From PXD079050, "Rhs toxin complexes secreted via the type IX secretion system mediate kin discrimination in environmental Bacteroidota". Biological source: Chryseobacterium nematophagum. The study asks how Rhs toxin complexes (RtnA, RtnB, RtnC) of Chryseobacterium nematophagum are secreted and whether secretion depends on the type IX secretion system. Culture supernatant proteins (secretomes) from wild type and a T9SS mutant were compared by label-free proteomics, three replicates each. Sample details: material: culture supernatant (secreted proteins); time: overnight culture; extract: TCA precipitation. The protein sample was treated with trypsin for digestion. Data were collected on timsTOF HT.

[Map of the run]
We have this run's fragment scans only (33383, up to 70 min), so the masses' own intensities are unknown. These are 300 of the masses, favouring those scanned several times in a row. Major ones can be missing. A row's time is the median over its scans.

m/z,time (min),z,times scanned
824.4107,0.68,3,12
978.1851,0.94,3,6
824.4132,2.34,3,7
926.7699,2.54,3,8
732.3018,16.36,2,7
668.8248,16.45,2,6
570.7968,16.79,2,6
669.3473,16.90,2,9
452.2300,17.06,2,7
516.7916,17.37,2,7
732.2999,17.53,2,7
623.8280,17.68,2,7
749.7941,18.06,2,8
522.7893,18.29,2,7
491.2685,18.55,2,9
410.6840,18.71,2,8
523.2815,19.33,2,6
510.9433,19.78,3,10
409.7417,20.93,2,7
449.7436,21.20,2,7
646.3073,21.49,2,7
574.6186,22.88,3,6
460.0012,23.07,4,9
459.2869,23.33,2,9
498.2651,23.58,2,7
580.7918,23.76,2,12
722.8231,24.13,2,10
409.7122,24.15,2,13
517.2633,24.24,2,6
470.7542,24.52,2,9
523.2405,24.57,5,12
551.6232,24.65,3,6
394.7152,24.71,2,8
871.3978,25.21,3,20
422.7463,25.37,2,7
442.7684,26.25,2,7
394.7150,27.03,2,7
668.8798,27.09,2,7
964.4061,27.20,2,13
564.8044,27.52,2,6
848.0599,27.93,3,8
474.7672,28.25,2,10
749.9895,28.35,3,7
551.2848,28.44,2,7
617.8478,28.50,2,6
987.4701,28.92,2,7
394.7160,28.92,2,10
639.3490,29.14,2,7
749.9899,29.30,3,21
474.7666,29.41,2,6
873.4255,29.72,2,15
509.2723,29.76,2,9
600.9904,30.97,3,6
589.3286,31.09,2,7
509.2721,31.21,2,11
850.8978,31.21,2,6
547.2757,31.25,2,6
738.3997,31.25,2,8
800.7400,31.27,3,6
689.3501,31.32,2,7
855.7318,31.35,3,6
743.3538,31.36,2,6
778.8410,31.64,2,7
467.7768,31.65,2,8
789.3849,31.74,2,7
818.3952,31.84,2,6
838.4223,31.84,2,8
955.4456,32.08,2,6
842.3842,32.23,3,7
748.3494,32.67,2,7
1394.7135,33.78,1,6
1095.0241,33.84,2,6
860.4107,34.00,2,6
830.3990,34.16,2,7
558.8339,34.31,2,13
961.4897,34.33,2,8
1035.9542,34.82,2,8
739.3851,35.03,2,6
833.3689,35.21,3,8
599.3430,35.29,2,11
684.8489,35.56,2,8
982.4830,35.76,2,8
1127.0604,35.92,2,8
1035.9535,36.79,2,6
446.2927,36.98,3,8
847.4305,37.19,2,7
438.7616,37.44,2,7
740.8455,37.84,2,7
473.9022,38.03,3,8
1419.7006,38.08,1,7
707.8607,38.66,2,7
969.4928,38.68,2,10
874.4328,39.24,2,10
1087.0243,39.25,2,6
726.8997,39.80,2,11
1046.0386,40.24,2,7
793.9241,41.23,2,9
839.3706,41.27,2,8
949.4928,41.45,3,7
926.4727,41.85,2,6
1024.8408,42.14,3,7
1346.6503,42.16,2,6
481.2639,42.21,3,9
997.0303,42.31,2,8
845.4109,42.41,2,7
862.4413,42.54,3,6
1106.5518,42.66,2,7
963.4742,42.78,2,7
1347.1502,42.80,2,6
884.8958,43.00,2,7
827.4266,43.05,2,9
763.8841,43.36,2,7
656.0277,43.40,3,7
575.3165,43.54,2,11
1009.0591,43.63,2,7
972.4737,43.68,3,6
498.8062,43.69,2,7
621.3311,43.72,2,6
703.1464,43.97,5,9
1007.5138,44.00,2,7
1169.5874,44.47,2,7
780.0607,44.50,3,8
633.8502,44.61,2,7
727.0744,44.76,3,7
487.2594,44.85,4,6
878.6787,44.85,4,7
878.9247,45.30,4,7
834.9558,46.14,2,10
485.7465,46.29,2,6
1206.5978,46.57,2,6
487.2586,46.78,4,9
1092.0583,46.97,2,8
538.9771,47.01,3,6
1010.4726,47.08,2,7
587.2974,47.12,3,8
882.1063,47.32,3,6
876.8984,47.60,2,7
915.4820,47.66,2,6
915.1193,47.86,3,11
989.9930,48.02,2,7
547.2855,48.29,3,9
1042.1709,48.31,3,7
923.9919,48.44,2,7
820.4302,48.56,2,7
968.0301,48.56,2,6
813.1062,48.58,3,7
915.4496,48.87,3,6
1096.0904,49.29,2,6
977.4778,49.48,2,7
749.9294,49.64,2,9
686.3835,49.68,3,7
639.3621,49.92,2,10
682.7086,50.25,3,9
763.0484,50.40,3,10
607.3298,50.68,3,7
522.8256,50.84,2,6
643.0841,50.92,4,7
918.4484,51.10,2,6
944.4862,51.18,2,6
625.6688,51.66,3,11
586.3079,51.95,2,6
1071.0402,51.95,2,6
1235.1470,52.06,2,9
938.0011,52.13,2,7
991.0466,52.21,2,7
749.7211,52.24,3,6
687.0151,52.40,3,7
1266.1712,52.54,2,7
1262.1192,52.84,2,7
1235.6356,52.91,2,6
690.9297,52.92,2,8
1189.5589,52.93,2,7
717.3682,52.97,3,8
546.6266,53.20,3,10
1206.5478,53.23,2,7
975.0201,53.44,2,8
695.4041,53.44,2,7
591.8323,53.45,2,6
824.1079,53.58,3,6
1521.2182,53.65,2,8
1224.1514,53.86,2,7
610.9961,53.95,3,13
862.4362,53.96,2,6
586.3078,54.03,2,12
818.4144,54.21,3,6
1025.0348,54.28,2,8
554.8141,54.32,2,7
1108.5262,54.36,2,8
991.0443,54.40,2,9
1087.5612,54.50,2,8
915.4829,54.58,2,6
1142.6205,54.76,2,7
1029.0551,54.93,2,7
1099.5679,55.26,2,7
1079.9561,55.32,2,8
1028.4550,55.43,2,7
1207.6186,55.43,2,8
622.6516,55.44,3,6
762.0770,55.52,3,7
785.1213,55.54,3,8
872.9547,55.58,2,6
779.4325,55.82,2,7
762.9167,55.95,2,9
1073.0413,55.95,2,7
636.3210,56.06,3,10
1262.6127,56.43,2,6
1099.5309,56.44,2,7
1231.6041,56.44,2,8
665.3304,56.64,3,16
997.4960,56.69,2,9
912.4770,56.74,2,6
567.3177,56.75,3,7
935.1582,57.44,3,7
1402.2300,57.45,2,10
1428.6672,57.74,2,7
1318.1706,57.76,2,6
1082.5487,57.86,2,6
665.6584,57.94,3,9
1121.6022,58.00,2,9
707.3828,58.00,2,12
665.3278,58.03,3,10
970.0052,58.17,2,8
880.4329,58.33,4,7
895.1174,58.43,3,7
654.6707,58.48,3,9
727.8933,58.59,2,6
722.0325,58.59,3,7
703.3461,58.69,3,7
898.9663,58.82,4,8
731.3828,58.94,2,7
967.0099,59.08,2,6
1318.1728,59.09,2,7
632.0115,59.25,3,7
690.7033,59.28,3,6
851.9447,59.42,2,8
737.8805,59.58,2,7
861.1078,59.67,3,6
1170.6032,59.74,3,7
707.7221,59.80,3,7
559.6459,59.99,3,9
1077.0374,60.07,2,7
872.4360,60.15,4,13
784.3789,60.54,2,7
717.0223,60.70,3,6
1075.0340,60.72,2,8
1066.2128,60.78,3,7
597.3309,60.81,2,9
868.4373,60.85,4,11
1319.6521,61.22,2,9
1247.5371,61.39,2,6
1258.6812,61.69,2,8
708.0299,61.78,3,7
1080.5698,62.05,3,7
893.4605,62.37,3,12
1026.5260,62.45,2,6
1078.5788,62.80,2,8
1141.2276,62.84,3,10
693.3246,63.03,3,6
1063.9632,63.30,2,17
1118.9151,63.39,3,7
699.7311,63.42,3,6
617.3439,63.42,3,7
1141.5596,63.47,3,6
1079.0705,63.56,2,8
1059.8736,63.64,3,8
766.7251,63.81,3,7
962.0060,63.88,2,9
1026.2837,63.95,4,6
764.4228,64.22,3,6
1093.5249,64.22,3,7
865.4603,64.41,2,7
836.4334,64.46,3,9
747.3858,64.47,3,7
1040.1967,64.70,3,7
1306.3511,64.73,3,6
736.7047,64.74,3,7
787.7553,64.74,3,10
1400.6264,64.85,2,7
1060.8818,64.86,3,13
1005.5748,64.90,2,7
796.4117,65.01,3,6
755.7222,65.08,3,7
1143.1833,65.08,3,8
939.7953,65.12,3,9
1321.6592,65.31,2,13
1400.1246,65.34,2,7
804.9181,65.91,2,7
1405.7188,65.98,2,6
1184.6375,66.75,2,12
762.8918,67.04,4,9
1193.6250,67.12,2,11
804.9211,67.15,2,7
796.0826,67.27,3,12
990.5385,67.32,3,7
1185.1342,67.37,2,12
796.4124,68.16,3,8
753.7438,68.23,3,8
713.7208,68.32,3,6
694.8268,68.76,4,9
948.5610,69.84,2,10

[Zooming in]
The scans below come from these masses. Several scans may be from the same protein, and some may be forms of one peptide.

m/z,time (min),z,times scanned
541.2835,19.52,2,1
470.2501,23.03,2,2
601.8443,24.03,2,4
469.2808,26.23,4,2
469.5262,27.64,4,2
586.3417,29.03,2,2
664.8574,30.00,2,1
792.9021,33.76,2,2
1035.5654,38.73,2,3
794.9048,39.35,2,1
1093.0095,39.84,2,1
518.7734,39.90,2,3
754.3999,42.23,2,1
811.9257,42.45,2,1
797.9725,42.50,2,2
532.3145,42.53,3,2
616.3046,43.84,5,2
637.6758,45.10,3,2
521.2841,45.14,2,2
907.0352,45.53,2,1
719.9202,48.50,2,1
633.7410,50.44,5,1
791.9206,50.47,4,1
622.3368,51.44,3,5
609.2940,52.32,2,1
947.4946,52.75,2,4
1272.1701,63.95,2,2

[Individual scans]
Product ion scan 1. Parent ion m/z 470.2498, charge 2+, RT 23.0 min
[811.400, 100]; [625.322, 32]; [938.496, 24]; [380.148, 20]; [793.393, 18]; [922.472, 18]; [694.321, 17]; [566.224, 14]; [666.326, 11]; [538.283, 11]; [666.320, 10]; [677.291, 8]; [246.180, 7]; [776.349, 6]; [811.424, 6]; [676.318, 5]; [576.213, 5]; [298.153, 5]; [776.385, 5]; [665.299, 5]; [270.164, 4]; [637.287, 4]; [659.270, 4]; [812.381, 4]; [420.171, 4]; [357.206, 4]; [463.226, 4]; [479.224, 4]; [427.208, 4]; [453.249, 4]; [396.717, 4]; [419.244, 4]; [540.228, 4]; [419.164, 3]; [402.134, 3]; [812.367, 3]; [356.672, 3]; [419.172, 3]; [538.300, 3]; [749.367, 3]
First choice: KWSYEVK 0.99
Peak labels: {"246.180": "y2", "298.153": "b2-NH3", "380.148": "internal-SYE", "538.283": "y4", "566.224": "internal-WSYE", "625.322": "y5", "666.326": "a5", "676.318": "b5-H2O", "677.291": "b5-NH3", "694.321": "b5", "776.349": "b6-NH3", "793.393": "b6", "811.400": "y6"}

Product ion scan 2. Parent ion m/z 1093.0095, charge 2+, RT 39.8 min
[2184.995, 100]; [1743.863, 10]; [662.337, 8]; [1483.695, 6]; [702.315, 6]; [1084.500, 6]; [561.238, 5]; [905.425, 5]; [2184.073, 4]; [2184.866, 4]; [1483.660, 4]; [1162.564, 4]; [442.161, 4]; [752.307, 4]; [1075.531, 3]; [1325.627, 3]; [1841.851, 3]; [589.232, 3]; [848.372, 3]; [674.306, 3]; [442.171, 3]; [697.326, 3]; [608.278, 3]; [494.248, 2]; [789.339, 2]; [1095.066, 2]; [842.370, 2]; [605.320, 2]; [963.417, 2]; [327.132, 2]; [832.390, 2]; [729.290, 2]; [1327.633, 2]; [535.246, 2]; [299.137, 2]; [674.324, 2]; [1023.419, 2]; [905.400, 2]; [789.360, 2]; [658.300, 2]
First choice: YYDFLSAYSAVNQ(+0.98)GHSHPK 0.75; else YYDFLSAYSAVN(+0.98)QGHSHPK 0.25
Peak labels, taking the likeliest candidate: {"299.137": "a2", "327.132": "b2", "442.161": "b3", "561.238": "a4", "589.232": "b4", "605.320": "y5", "662.337": "y6", "674.324": "a5", "702.315": "b5", "789.339": "b6", "842.370": "b7-H2O", "905.425": "y8", "1075.531": "y10", "1084.500": "precursor-NH3^2", "1162.564": "y11", "1325.627": "y12", "1483.695": "y14", "1743.863": "y16", "1841.851": "y17-NH3", "2184.995": "precursor"}

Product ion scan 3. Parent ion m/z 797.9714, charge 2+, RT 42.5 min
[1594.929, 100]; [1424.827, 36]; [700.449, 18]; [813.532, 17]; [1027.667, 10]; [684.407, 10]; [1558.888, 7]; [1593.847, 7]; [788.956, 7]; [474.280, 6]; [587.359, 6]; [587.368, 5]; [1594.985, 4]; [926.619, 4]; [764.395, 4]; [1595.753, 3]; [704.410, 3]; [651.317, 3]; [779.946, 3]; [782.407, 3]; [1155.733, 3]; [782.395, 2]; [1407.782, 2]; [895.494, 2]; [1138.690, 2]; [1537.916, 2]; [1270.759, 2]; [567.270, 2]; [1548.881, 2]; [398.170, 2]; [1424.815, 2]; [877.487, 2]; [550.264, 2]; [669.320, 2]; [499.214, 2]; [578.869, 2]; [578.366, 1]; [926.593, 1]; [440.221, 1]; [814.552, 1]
First choice: GLGPDQTLLLLNGKR 0.99
Peak labels: {"398.170": "internal-GPDQ", "440.221": "b5", "474.280": "y4", "550.264": "b6-H2O", "578.366": "y10^2", "578.869": "y10^2 iso1", "587.359": "y5", "651.317": "b7-H2O", "669.320": "b7", "684.407": "y12^2", "700.449": "y6", "704.410": "y13-NH3^2", "764.395": "b8-H2O", "782.407": "b8", "813.532": "y7", "877.487": "b9-H2O", "895.494": "b9", "926.619": "y8", "1027.667": "y9", "1138.690": "y10-NH3", "1155.733": "y10", "1270.759": "y11", "1424.827": "y13", "1537.916": "y14", "1594.929": "precursor"}

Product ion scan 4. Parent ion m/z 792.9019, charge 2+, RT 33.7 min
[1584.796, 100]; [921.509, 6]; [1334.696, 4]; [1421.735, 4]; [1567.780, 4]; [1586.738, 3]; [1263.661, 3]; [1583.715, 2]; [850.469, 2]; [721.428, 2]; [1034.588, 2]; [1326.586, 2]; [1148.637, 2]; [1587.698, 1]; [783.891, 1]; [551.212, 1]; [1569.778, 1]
First choice: YSADNIAEGKELFK 0.99
Peak labels: {"551.212": "b5", "721.428": "y6", "783.891": "precursor-H2O^2", "850.469": "y7", "921.509": "y8", "1034.588": "y9", "1148.637": "y10", "1263.661": "y11", "1334.696": "y12", "1421.735": "y13", "1584.796": "precursor"}

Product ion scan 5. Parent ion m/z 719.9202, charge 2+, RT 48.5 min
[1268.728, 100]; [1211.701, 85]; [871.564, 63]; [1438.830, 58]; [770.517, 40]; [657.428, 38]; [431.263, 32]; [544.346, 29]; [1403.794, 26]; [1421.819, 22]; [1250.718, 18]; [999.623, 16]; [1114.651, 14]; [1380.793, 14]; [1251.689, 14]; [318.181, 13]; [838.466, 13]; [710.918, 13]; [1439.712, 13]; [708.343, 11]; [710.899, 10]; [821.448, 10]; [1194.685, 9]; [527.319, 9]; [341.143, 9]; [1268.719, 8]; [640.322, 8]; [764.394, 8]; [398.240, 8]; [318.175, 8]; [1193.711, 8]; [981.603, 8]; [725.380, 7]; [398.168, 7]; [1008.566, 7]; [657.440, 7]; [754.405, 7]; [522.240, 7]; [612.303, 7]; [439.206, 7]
Against scan 3, this peptide measures about 156.10 Da lighter. Moved by the same mass: scan 3's y4 to 318.175 (y3 here), y5 to 431.263 (y4 here), y6 to 544.346 (y5 here), y7 to 657.428 (y6 here), y8 to 770.517 (y7 here).
First choice: GLGPDQTLLLLNGK 0.99
Peak labels: {"318.175": "y3", "398.168": "internal-GPDQ", "398.240": "internal-LLNG", "431.263": "y4", "527.319": "y5-NH3", "544.346": "y5", "657.428": "y6", "710.918": "precursor-H2O^2", "764.394": "b8-H2O", "770.517": "y7", "871.564": "y8", "981.603": "y9-H2O", "999.623": "y9", "1008.566": "b10", "1114.651": "y10", "1194.685": "y11-NH3", "1211.701": "y11", "1250.718": "y12-H2O", "1251.689": "y12-NH3", "1268.719": "y12", "1438.830": "precursor"}

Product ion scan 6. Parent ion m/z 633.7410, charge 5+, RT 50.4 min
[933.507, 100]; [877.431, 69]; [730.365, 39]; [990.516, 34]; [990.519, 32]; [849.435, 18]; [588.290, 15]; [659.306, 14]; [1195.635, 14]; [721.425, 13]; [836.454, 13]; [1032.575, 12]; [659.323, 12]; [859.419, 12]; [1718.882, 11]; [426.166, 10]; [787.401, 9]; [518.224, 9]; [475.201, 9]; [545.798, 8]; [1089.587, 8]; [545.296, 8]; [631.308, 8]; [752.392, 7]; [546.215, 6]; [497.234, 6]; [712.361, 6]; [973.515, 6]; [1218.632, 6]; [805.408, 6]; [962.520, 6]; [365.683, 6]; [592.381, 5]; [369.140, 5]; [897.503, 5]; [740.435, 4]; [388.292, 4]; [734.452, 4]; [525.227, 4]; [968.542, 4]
First choice: EAHHIAAFLVEPIQGEAGVYVPDEGFLKK 0.99
Peak labels: {"365.683": "b7^2", "388.292": "y3", "475.201": "b4", "545.296": "b10^2", "545.798": "b10^2 iso1", "588.290": "b5", "592.381": "y5", "659.306": "internal-PDEGFL", "659.323": "b6", "712.361": "b7-H2O", "721.425": "y6", "730.365": "b7", "836.454": "y7", "849.435": "a8", "859.419": "b8-H2O", "877.431": "b8", "933.507": "y8", "962.520": "a9", "990.516": "b9", "1032.575": "y9", "1089.587": "b10", "1195.635": "y10", "1218.632": "b11", "1718.882": "y16-H2O"}

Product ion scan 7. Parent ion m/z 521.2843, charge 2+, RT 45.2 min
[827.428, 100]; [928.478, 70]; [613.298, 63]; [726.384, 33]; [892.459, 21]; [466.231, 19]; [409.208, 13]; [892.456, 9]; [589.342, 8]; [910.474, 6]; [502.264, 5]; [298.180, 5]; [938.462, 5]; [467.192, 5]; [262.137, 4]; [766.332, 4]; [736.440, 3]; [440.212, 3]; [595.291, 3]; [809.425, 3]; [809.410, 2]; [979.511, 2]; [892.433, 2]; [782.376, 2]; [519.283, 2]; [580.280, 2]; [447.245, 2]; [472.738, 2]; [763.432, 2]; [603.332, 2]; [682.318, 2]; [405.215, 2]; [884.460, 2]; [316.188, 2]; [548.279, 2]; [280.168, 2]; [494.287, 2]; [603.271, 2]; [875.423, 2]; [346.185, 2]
First choice: ITTLFGFDK 0.99
Peak labels: {"262.137": "y2", "298.180": "b3-H2O", "316.188": "b3", "405.215": "y7-H2O^2", "409.208": "y3", "466.231": "y4", "467.192": "internal-FGFD", "595.291": "y5-H2O", "613.298": "y5", "726.384": "y6", "809.425": "y7-H2O", "827.428": "y7", "910.474": "y8-H2O", "928.478": "y8"}

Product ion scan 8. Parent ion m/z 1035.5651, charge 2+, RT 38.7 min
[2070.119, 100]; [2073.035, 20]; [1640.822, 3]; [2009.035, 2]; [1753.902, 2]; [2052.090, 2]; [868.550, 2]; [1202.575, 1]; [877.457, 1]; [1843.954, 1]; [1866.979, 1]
First choice: LIAC(+57.02)HHENVQPDILILGK 0.90
Peak labels: {"868.550": "y8", "877.457": "b15^2", "1202.575": "b10", "1640.822": "b14", "1753.902": "b15", "1843.954": "y16", "1866.979": "b16", "2070.119": "precursor"}

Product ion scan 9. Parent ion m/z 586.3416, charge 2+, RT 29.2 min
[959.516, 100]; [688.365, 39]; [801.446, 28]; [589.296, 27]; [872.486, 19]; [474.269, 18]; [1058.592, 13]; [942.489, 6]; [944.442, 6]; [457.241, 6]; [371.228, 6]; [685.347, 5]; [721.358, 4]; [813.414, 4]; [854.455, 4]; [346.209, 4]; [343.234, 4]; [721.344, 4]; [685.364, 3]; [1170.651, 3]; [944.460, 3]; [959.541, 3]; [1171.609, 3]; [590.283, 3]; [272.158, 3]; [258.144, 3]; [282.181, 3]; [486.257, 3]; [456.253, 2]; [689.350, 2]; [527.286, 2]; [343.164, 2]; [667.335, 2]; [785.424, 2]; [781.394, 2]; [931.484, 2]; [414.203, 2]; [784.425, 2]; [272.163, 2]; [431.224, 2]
First choice: IVSALVDQAQK 0.99
Peak labels: {"258.144": "y2-NH3", "272.163": "internal-SAL", "282.181": "b3-H2O", "343.164": "internal-VDQ", "343.234": "a4", "346.209": "y3", "371.228": "b4", "414.203": "internal-VDQA", "457.241": "y4-NH3", "474.269": "y4", "589.296": "y5", "688.365": "y6", "784.425": "y7-NH3", "801.446": "y7", "872.486": "y8", "942.489": "y9-NH3", "959.516": "y9", "1058.592": "y10"}

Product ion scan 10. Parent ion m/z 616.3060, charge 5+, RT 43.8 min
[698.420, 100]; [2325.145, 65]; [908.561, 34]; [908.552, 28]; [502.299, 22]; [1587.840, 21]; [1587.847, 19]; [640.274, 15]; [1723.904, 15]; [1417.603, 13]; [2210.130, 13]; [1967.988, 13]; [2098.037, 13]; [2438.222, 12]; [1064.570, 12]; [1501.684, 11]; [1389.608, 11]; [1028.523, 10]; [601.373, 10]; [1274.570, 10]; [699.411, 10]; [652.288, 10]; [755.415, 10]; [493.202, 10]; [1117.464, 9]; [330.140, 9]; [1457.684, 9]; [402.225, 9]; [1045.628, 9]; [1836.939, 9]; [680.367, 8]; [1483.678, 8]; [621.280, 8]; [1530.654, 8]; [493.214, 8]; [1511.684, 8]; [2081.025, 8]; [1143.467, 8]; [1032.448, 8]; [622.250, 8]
First choice: NSQYFIDLEDQHGAHNYHPLPVVLDR 0.90
Peak labels: {"330.140": "b3", "493.202": "b4", "502.299": "y4", "601.373": "y5", "640.274": "b5", "698.420": "y6", "908.552": "y8", "1045.628": "y9", "1530.654": "b13-NH3", "1587.840": "y14", "1967.988": "y17", "2210.130": "y19", "2325.145": "y20", "2438.222": "y21"}

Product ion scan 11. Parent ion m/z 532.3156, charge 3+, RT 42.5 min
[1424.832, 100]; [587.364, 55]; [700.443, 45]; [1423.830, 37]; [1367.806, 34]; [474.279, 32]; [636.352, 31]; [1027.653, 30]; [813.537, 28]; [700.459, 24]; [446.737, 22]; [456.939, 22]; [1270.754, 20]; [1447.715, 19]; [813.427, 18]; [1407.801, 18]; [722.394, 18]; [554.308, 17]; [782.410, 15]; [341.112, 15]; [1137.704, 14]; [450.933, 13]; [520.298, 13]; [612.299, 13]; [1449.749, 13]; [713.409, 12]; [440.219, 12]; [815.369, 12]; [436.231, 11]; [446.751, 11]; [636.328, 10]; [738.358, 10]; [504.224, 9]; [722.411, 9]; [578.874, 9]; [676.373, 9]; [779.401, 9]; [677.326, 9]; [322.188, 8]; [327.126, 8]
The same neutral mass as scan 3, in a different charge state and at about the same time. Recurring here: that scan's b8, y4, y5, y6, y7, y9, y11 and y13.
First choice: GLGPDQTLLLLNGKR 0.99
Peak labels: {"440.219": "b5", "474.279": "y4", "587.364": "y5", "700.443": "y6", "782.410": "b8", "813.537": "y7", "1027.653": "y9", "1137.704": "y10-H2O", "1270.754": "y11", "1367.806": "y12", "1407.801": "y13-NH3", "1424.832": "y13"}

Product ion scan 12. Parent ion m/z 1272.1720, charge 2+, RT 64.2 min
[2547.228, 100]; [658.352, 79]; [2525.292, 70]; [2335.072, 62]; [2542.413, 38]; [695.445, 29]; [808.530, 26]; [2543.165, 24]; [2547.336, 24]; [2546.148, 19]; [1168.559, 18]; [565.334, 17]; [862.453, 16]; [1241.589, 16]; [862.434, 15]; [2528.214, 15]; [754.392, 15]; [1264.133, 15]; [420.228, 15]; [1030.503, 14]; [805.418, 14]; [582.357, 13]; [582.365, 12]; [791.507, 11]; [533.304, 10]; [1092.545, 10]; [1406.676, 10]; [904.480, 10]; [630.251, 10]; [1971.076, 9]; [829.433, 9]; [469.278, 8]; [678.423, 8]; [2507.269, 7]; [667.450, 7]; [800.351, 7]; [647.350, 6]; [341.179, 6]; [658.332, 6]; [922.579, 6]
First choice: GLLNAILINDTPESSTAWNLC(+57.02)LK 0.90
Peak labels: {"420.228": "y3", "469.278": "b5", "533.304": "y4", "565.334": "b6-NH3", "582.357": "b6", "647.350": "y5", "667.450": "a7", "678.423": "b7-NH3", "695.445": "b7", "791.507": "b8-NH3", "808.530": "b8", "904.480": "y7", "922.579": "b9", "1092.545": "y9"}

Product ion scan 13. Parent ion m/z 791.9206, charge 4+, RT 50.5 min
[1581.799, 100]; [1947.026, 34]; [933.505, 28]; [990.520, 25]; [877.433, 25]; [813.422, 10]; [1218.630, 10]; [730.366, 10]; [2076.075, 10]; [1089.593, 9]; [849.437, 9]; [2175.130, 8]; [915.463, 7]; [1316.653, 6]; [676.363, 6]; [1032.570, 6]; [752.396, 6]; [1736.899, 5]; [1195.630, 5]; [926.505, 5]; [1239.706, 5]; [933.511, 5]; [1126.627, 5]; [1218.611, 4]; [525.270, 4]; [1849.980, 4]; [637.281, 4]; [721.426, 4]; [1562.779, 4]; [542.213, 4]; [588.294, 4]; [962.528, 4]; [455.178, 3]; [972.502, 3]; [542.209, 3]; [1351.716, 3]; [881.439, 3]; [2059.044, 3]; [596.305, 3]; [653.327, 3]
The same neutral mass as scan 6, at another charge and at about the same time. The peaks in common include that scan's b8, b9, b10, b11, y6, y8, y9 and y10.
First choice: EAHHIAAFLVEPIQGEAGVYVPDEGFLKK 0.90
Peak labels: {"525.270": "internal-PIQGE", "588.294": "b5", "596.305": "internal-PIQGEA", "676.363": "y12^2", "721.426": "y6", "730.366": "b7", "849.437": "a8", "877.433": "b8", "933.505": "y8", "962.528": "a9", "972.502": "b9-H2O", "990.520": "b9", "1032.570": "y9", "1089.593": "b10", "1195.630": "y10", "1218.630": "b11", "1351.716": "y12", "1736.899": "y16", "1849.980": "y17", "1947.026": "y18", "2059.044": "y19-NH3", "2076.075": "y19", "2175.130": "y20"}

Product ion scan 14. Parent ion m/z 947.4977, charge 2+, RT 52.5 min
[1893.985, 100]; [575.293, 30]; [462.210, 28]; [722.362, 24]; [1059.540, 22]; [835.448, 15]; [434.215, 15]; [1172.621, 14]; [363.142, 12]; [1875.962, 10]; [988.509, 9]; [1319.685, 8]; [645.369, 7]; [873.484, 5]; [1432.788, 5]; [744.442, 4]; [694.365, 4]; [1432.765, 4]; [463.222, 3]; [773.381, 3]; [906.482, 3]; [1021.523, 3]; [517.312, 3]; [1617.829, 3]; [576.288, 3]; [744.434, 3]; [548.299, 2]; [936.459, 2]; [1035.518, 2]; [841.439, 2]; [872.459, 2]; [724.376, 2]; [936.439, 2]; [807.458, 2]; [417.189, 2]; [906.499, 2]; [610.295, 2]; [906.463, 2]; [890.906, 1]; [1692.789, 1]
First choice: (-17.03)-QHNVLFIADEVQTGIAR 0.99
Peak labels: {"363.142": "b3", "434.215": "a4", "462.210": "b4", "517.312": "y5", "575.293": "b5", "645.369": "y6", "694.365": "a6", "722.362": "b6", "744.434": "y7", "835.448": "b7", "873.484": "y8", "906.482": "b8", "988.509": "y9", "1021.523": "b9", "1059.540": "y10", "1172.621": "y11", "1319.685": "y12", "1432.788": "y13", "1893.985": "precursor"}

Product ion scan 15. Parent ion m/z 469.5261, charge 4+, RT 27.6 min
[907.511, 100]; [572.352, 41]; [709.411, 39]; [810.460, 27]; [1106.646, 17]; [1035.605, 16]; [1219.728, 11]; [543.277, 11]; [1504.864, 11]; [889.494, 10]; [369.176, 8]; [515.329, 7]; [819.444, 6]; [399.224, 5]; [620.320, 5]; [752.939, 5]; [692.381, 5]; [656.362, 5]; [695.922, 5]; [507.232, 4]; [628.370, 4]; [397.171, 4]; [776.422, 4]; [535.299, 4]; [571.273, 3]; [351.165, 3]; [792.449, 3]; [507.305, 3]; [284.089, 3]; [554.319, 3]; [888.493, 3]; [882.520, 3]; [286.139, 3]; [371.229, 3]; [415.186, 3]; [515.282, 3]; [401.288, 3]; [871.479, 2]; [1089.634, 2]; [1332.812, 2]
First choice: LKEN(+0.98)GLLAKPTHGNIIR 0.90
Peak labels: {"286.139": "internal-N(+0.98)GL", "371.229": "b3", "399.224": "internal-N(+0.98)GLL", "401.288": "y3", "415.186": "internal-EN(+0.98)GL", "507.232": "internal-PTHGN", "515.282": "a5", "515.329": "y4", "543.277": "b5", "572.352": "y5", "620.320": "internal-PTHGNI", "628.370": "a6", "656.362": "b6", "692.381": "y6-NH3", "709.411": "y6", "752.939": "y14^2", "792.449": "y7-H2O", "810.460": "y7", "889.494": "y8-H2O", "907.511": "y8", "1035.605": "y9", "1106.646": "y10", "1219.728": "y11", "1332.812": "y12", "1504.864": "y14"}

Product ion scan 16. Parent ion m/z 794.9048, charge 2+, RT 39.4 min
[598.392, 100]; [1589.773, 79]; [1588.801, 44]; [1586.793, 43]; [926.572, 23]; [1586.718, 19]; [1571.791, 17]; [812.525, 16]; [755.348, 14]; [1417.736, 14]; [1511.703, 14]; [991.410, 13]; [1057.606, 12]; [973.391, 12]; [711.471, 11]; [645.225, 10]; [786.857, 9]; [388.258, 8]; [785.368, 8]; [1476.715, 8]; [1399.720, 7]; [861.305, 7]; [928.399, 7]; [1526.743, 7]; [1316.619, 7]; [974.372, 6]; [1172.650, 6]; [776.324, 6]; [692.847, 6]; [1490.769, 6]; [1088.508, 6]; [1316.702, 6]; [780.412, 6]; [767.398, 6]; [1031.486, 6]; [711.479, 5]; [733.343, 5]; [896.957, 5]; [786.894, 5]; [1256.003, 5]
First choice: GNTGSDMNTIPIGAIK 0.99
Peak labels: {"388.258": "y4", "598.392": "y6", "645.225": "b7-H2O", "711.479": "y7", "812.525": "y8", "861.305": "b9-NH3", "926.572": "y9", "973.391": "b10-H2O", "974.372": "b10-NH3", "991.410": "b10", "1057.606": "y10", "1172.650": "y11", "1316.702": "y13", "1399.720": "y14-H2O", "1417.736": "y14", "1588.801": "precursor"}

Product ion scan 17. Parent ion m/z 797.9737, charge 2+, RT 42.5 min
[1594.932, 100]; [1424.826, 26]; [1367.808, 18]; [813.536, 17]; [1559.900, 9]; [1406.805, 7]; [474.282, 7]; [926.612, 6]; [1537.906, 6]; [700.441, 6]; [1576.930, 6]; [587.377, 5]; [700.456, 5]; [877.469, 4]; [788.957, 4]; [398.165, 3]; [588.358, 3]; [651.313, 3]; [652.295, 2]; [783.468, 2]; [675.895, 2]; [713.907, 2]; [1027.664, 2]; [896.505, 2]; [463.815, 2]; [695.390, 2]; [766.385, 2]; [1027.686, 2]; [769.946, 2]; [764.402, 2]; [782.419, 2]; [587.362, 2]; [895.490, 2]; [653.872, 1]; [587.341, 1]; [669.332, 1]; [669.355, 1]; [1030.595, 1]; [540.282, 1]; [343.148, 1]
Same precursor as scan 3 and at about the same time. The peaks in common include that scan's y4, y5, y6, y7, y8, y9, y13 and y14.
First choice: GLGPDQTLLLLNGKR 0.99
Peak labels: {"398.165": "internal-GPDQ", "463.815": "y8^2", "474.282": "y4", "587.362": "y5", "651.313": "b7-H2O", "652.295": "b7-NH3", "669.332": "b7", "675.895": "y12-NH3^2", "700.441": "y6", "764.402": "b8-H2O", "782.419": "b8", "788.957": "precursor-H2O^2", "813.536": "y7", "877.469": "b9-H2O", "895.490": "b9", "926.612": "y8", "1027.664": "y9", "1367.808": "y12", "1406.805": "y13-H2O", "1424.826": "y13", "1537.906": "y14", "1594.932": "precursor"}

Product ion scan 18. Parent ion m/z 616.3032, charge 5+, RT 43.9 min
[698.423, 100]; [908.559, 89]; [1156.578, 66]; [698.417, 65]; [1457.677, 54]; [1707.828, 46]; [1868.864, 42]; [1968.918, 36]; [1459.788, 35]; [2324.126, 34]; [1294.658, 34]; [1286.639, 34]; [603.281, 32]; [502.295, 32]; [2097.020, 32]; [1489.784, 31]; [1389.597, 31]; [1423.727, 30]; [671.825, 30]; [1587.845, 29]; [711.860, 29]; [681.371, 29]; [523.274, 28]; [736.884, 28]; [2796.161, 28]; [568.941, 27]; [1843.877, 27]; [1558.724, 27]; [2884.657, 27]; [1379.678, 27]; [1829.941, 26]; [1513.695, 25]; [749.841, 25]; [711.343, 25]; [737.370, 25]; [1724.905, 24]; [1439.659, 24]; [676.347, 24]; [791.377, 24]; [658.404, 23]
Same precursor as scan 10 and at about the same time. Recurring here: scan 10's y4, y6, y8 and y14.
First choice: NSQYFIDLEDQHGAHNYHPLPVVLDR 0.90
Peak labels: {"502.295": "y4", "698.417": "y6", "737.370": "y19^3", "908.559": "y8", "1459.788": "y12", "1587.845": "y14", "1724.905": "y15", "2097.020": "y18"}

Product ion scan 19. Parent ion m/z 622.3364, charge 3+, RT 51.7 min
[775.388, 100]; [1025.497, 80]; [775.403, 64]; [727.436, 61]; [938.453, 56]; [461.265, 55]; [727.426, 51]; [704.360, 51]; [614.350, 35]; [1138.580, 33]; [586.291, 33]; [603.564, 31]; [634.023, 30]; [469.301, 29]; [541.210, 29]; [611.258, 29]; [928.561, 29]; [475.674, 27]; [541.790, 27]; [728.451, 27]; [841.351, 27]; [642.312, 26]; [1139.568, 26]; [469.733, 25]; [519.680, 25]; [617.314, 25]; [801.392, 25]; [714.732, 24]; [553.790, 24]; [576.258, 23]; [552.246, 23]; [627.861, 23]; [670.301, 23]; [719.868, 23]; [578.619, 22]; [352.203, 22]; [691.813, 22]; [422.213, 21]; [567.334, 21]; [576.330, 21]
First choice: TKGVDIILSYAENIGSGK 0.90
Peak labels: {"461.265": "y5", "469.733": "y9^2", "614.350": "b6", "704.360": "y7", "727.436": "b7", "775.388": "y8", "938.453": "y9", "1025.497": "y10", "1138.580": "y11"}

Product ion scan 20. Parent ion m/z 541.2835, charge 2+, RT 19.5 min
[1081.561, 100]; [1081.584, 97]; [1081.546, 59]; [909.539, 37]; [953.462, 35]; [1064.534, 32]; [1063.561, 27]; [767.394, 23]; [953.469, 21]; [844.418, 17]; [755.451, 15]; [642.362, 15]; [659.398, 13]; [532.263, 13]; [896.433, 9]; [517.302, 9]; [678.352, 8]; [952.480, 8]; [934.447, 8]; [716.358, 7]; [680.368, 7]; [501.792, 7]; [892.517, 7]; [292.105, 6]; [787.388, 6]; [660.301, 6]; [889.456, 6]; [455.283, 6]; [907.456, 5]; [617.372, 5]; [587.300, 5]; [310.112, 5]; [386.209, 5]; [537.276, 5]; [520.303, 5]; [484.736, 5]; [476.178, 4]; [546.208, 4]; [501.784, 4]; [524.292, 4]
First choice: KGESYLEGAK 0.90
Peak labels: {"386.209": "y4-H2O", "517.302": "y5", "678.352": "b6", "680.368": "y6", "767.394": "y7", "896.433": "y8", "953.462": "y9", "1081.561": "precursor"}

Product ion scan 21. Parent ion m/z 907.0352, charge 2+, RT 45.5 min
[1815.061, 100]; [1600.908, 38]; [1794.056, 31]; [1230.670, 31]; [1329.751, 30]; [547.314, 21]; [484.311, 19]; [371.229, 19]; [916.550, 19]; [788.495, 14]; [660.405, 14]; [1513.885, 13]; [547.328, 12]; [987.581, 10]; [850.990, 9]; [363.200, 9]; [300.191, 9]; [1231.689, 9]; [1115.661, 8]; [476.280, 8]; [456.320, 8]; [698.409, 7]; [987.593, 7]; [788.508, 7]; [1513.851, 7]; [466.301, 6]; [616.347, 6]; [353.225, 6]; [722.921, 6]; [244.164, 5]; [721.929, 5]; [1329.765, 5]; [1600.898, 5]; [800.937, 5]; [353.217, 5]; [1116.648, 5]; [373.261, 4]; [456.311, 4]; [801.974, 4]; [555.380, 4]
Compared with scan 9, the neutral mass is about 641.39 Da heavier. Shared peaks include that scan's b4. Moved by the same mass: scan 9's y3 to 987.593 (y9 here), y4 to 1115.661 (y10 here), y5 to 1230.670 (y11 here), y6 to 1329.751 (y12 here), y8 to 1513.885 (y14 here).
First choice: IVSALVDQAQKLALTSR 0.99
Peak labels: {"300.191": "b3", "353.217": "b4-H2O", "363.200": "y3", "371.229": "b4", "456.320": "a5", "466.301": "b5-H2O", "476.280": "y4", "484.311": "b5", "547.314": "y5", "660.405": "y6", "698.409": "b7", "721.929": "y13^2", "788.495": "y7", "916.550": "y8", "987.593": "y9", "1115.661": "y10", "1230.670": "y11", "1329.751": "y12", "1513.885": "y14", "1600.898": "y15"}

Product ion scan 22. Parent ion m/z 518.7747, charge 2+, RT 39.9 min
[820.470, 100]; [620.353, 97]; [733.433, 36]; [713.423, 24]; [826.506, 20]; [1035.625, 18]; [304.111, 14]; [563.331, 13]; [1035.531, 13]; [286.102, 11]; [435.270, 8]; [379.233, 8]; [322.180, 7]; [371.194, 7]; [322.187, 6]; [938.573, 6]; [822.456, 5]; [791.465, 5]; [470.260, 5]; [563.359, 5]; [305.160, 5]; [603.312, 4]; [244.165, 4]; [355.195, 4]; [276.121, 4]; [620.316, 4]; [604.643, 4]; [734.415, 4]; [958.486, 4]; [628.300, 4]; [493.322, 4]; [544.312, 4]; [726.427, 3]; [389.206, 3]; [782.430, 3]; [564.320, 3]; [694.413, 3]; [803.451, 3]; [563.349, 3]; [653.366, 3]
First choice: SESLGQLFR 0.99
Peak labels: {"276.121": "a3", "286.102": "b3-H2O", "304.111": "b3", "305.160": "y2-NH3", "322.187": "y2", "435.270": "y3", "563.331": "y4", "620.353": "y5", "733.433": "y6", "803.451": "y7-NH3", "820.470": "y7"}

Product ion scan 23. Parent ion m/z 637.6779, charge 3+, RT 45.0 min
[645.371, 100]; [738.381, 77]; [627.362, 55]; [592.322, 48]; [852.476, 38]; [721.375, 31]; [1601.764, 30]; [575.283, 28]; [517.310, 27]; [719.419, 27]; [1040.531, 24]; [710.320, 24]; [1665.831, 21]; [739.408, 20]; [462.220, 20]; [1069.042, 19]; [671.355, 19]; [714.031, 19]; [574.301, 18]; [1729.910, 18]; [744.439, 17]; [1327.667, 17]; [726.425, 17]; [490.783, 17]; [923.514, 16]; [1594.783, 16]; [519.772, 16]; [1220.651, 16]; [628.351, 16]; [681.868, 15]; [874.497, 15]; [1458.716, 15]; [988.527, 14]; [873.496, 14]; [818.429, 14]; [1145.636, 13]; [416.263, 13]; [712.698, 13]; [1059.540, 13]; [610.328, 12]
Compared with scan 14, the neutral mass is about 17.03 Da heavier. The peaks in common include scan 14's y5, y6, y7 and y10. Shifted by that mass: scan 14's b5 to 592.322, b7 to 852.476, b8 to 923.514.
First choice: QHNVLFIADEVQTGIAR 0.99
Peak labels: {"416.263": "y4", "517.310": "y5", "519.772": "b9^2", "592.322": "b5", "627.362": "y6-H2O", "645.371": "y6", "721.375": "b6-H2O", "726.425": "y7-H2O", "744.439": "y7", "852.476": "b7", "923.514": "b8", "1059.540": "y10"}

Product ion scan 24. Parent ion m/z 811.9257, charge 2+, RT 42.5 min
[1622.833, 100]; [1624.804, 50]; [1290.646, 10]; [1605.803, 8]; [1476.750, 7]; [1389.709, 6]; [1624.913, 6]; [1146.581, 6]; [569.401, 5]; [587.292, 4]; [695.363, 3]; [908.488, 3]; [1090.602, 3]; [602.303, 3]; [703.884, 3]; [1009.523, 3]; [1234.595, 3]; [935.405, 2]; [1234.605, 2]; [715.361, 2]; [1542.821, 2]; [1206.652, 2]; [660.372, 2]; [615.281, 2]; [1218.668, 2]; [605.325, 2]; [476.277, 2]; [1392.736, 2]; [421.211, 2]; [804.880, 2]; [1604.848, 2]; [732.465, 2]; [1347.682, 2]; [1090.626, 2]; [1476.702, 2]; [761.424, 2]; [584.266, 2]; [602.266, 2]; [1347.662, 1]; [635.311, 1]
First choice: SESLGQLFRSEIEK 0.90
Peak labels: {"584.266": "b6-H2O", "602.266": "b6", "605.325": "y5", "660.372": "y11^2", "695.363": "y12-NH3^2", "703.884": "y12^2", "715.361": "b7", "761.424": "y6", "908.488": "y7", "1206.652": "y10", "1234.605": "b11", "1347.682": "b12", "1389.709": "y12-NH3", "1476.750": "b13"}

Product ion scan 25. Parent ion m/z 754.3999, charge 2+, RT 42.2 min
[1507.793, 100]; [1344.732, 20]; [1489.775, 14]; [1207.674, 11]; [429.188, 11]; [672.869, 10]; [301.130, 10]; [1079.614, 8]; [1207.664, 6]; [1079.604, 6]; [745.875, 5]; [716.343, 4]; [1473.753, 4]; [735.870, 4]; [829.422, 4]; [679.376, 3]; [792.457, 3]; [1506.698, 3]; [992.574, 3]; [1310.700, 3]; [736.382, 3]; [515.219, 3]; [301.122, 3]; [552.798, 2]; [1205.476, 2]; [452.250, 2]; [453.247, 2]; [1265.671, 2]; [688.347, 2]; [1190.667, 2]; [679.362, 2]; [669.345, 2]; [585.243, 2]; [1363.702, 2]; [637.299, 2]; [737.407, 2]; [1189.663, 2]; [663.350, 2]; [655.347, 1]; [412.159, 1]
First choice: YHQSSLINLFGTK 0.99
Peak labels: {"301.130": "b2", "412.159": "b3-NH3", "429.188": "b3", "452.250": "y4", "585.243": "b5-H2O", "672.869": "y12^2", "679.376": "y6", "716.343": "b6", "745.875": "precursor-NH3^2", "792.457": "y7", "829.422": "b7", "992.574": "y9", "1079.614": "y10", "1189.663": "y11-H2O", "1190.667": "y11-H2O iso1", "1207.664": "y11", "1344.732": "y12", "1507.793": "precursor"}

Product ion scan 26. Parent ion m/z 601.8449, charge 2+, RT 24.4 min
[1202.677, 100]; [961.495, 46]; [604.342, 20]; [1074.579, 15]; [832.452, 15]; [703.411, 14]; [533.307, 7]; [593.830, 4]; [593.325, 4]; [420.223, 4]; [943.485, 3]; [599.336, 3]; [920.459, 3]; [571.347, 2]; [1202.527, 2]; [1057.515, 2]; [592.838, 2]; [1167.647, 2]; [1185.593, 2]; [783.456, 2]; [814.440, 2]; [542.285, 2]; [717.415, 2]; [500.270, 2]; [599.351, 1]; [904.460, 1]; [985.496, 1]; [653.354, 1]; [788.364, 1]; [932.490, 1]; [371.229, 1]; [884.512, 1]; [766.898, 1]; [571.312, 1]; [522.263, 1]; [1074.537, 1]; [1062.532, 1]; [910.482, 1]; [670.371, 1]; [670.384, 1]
First choice: KIEEVAITGSR 0.99
Peak labels: {"371.229": "b3", "420.223": "y4", "500.270": "b4", "533.307": "y5", "571.347": "a5", "592.838": "precursor-H2O^2", "593.325": "precursor-NH3^2", "593.830": "precursor-NH3^2 iso1", "599.336": "b5", "604.342": "y6", "653.354": "b6-NH3", "670.371": "b6", "703.411": "y7", "783.456": "b7", "814.440": "y8-H2O", "832.452": "y8", "884.512": "b8", "943.485": "y9-H2O", "961.495": "y9", "1074.579": "y10", "1202.677": "precursor"}

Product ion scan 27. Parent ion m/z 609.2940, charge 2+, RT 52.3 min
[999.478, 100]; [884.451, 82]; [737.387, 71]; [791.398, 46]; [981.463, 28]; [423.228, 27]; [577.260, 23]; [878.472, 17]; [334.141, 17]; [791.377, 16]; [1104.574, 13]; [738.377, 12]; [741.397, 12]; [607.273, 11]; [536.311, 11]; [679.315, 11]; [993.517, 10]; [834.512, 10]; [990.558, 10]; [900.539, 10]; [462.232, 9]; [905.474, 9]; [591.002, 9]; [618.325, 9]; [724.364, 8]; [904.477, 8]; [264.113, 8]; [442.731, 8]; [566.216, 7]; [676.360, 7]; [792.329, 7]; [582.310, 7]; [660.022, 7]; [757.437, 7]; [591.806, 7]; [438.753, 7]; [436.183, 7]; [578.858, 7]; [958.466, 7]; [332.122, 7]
First choice: AFDFSNIFEK 0.99
Peak labels: {"334.141": "b3", "423.228": "y3", "442.731": "y7^2", "536.311": "y4", "737.387": "y6", "884.451": "y7", "981.463": "y8-H2O", "999.478": "y8"}

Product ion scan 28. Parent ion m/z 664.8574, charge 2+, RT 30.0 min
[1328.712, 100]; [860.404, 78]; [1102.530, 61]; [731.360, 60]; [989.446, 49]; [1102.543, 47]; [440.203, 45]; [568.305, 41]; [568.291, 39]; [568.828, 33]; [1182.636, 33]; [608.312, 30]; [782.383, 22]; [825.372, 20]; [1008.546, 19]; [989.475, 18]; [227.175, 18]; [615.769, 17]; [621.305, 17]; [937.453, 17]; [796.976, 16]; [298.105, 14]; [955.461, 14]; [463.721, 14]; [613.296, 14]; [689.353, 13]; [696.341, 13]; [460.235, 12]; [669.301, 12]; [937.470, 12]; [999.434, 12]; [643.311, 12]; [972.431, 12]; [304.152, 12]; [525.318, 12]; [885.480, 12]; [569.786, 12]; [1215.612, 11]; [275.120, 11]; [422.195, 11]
First choice: IILEEYKHHF 0.99
Peak labels: {"227.175": "b2", "422.195": "y6-NH3^2", "440.203": "y3", "608.312": "y9^2", "731.360": "y5", "860.404": "y6", "989.446": "y7", "1008.546": "b8-H2O", "1102.530": "y8", "1215.612": "y9"}

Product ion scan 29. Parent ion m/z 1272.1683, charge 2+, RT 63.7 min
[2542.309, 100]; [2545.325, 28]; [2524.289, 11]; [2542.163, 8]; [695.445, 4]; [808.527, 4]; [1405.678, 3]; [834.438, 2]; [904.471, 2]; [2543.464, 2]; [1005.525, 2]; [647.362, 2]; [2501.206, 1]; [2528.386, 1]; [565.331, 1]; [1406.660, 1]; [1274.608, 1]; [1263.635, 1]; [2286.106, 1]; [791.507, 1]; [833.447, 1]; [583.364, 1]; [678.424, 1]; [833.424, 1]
Same precursor as scan 12 and at about the same time. Recurring here: scan 12's b7, b8, y5 and y7.
First choice: GLLNAILINDTPESSTAWNLC(+57.02)LK 0.90
Peak labels: {"565.331": "b6-NH3", "647.362": "y5", "678.424": "b7-NH3", "695.445": "b7", "791.507": "b8-NH3", "808.527": "b8", "833.424": "y6", "904.471": "y7", "1005.525": "y8", "1263.635": "precursor-NH3^2", "1405.678": "y12"}

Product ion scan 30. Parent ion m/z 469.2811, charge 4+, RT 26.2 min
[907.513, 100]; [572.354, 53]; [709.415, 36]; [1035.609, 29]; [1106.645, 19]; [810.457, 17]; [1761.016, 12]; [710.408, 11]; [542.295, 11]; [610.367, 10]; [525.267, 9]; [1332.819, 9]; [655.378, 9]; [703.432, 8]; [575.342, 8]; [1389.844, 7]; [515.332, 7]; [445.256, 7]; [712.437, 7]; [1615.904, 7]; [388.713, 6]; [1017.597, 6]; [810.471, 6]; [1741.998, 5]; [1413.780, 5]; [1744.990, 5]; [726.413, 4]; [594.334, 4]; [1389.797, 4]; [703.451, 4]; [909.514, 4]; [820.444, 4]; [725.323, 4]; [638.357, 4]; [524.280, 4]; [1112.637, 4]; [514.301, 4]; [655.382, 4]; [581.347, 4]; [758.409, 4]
Against scan 15, this peptide measures about 0.98 Da lighter. Shared peaks include that scan's y4, y5, y6, y7, y8, y9, y10 and y12. Moved by the same mass: scan 15's b5 to 542.295, b6 to 655.378.
First choice: LKENGLLAKPTHGNIIR 0.99
Peak labels: {"445.256": "y8-H2O^2", "514.301": "a5", "515.332": "y4", "524.280": "b5-H2O", "525.267": "b5-NH3", "542.295": "b5", "572.354": "y5", "610.367": "y11^2", "638.357": "b6-NH3", "655.378": "b6", "709.415": "y6", "810.457": "y7", "907.513": "y8", "1017.597": "y9-H2O", "1035.609": "y9", "1106.645": "y10", "1332.819": "y12", "1389.844": "y13", "1615.904": "y15-NH3", "1761.016": "y16"}

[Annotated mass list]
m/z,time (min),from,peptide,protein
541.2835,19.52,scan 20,KGESYLEGAK,Isopentenyl-diphosphate delta-isomerase (A0A3M7THF9)
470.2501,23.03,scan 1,KWSYEVK,rocD
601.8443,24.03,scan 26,KIEEVAITGSR,TonB-dependent receptor (A0A3M7LD57)
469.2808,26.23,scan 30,LKENGLLAKPTHGNIIR,rocD
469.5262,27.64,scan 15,LKEN(+0.98)GLLAKPTHGNIIR,rocD
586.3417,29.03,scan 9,IVSALVDQAQK,rocD
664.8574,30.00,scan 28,IILEEYKHHF,Isopentenyl-diphosphate delta-isomerase (A0A3M7THF9)
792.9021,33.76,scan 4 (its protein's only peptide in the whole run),YSADNIAEGKELFK,Cytochrome C (A0A3M7LET0) (rests on one peptide)
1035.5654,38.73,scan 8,LIAC(+57.02)HHENVQPDILILGK,rocD
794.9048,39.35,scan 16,GNTGSDMNTIPIGAIK,TonB-dependent receptor (A0A3M7LD57)
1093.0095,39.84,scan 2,YYDFLSAYSAVNQ(+0.98)GHSHPK (site uncertain),rocD
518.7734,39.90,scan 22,SESLGQLFR,rocD
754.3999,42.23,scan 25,YHQSSLINLFGTK,TonB-dependent receptor (A0A3M7LD57)
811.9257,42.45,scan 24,SESLGQLFRSEIEK,rocD
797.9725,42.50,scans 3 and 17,GLGPDQTLLLLNGKR,TonB-dependent receptor (A0A3M7LD57)
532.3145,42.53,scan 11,GLGPDQTLLLLNGKR,TonB-dependent receptor (A0A3M7LD57)
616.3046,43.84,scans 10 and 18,NSQYFIDLEDQHGAHNYHPLPVVLDR,rocD
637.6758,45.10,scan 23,QHNVLFIADEVQTGIAR,rocD
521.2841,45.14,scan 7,ITTLFGFDK,rocD
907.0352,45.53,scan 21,IVSALVDQAQKLALTSR,rocD
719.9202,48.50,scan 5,GLGPDQTLLLLNGK,TonB-dependent receptor (A0A3M7LD57)
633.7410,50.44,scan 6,EAHHIAAFLVEPIQGEAGVYVPDEGFLKK,rocD
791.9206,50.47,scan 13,EAHHIAAFLVEPIQGEAGVYVPDEGFLKK,rocD
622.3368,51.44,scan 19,TKGVDIILSYAENIGSGK,TonB-dependent receptor (A0A3M7LD57)
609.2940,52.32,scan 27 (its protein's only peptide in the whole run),AFDFSNIFEK,Asparaginase (A0A3M7LA89) (rests on one peptide)
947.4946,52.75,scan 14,(-17.03)-QHNVLFIADEVQTGIAR,rocD
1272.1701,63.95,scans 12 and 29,GLLNAILINDTPESSTAWNLC(+57.02)LK,rocD

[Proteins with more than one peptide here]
- Scans 1, 2, 6, 7, 8, 9, 10, 12, 13, 14, 15, 18, 21, 22, 23, 24, 29 and 30: 13 peptides of ornithine aminotransferase (rocD, A0A3M7L6D7). These scans cover residues 9-34, 48-83, 97-105, 125-131, 192-220, 227-243, 247-264, 321-334 and 349-388 of its 415 residues.
- Scans 3, 5, 11, 16, 17, 19, 25 and 26: 6 peptides of TonB-dependent receptor (D1632_01495, A0A3M7LD57). These scans cover residues 31-41, 103-130, 133-148 and 639-656 of its 811 residues.
- Scans 20 and 28: 2 peptides of Isopentenyl-diphosphate delta-isomerase (D1631_09225, A0A3M7THF9). These scans cover residues 70-79 and 160-169 of its 169 residues.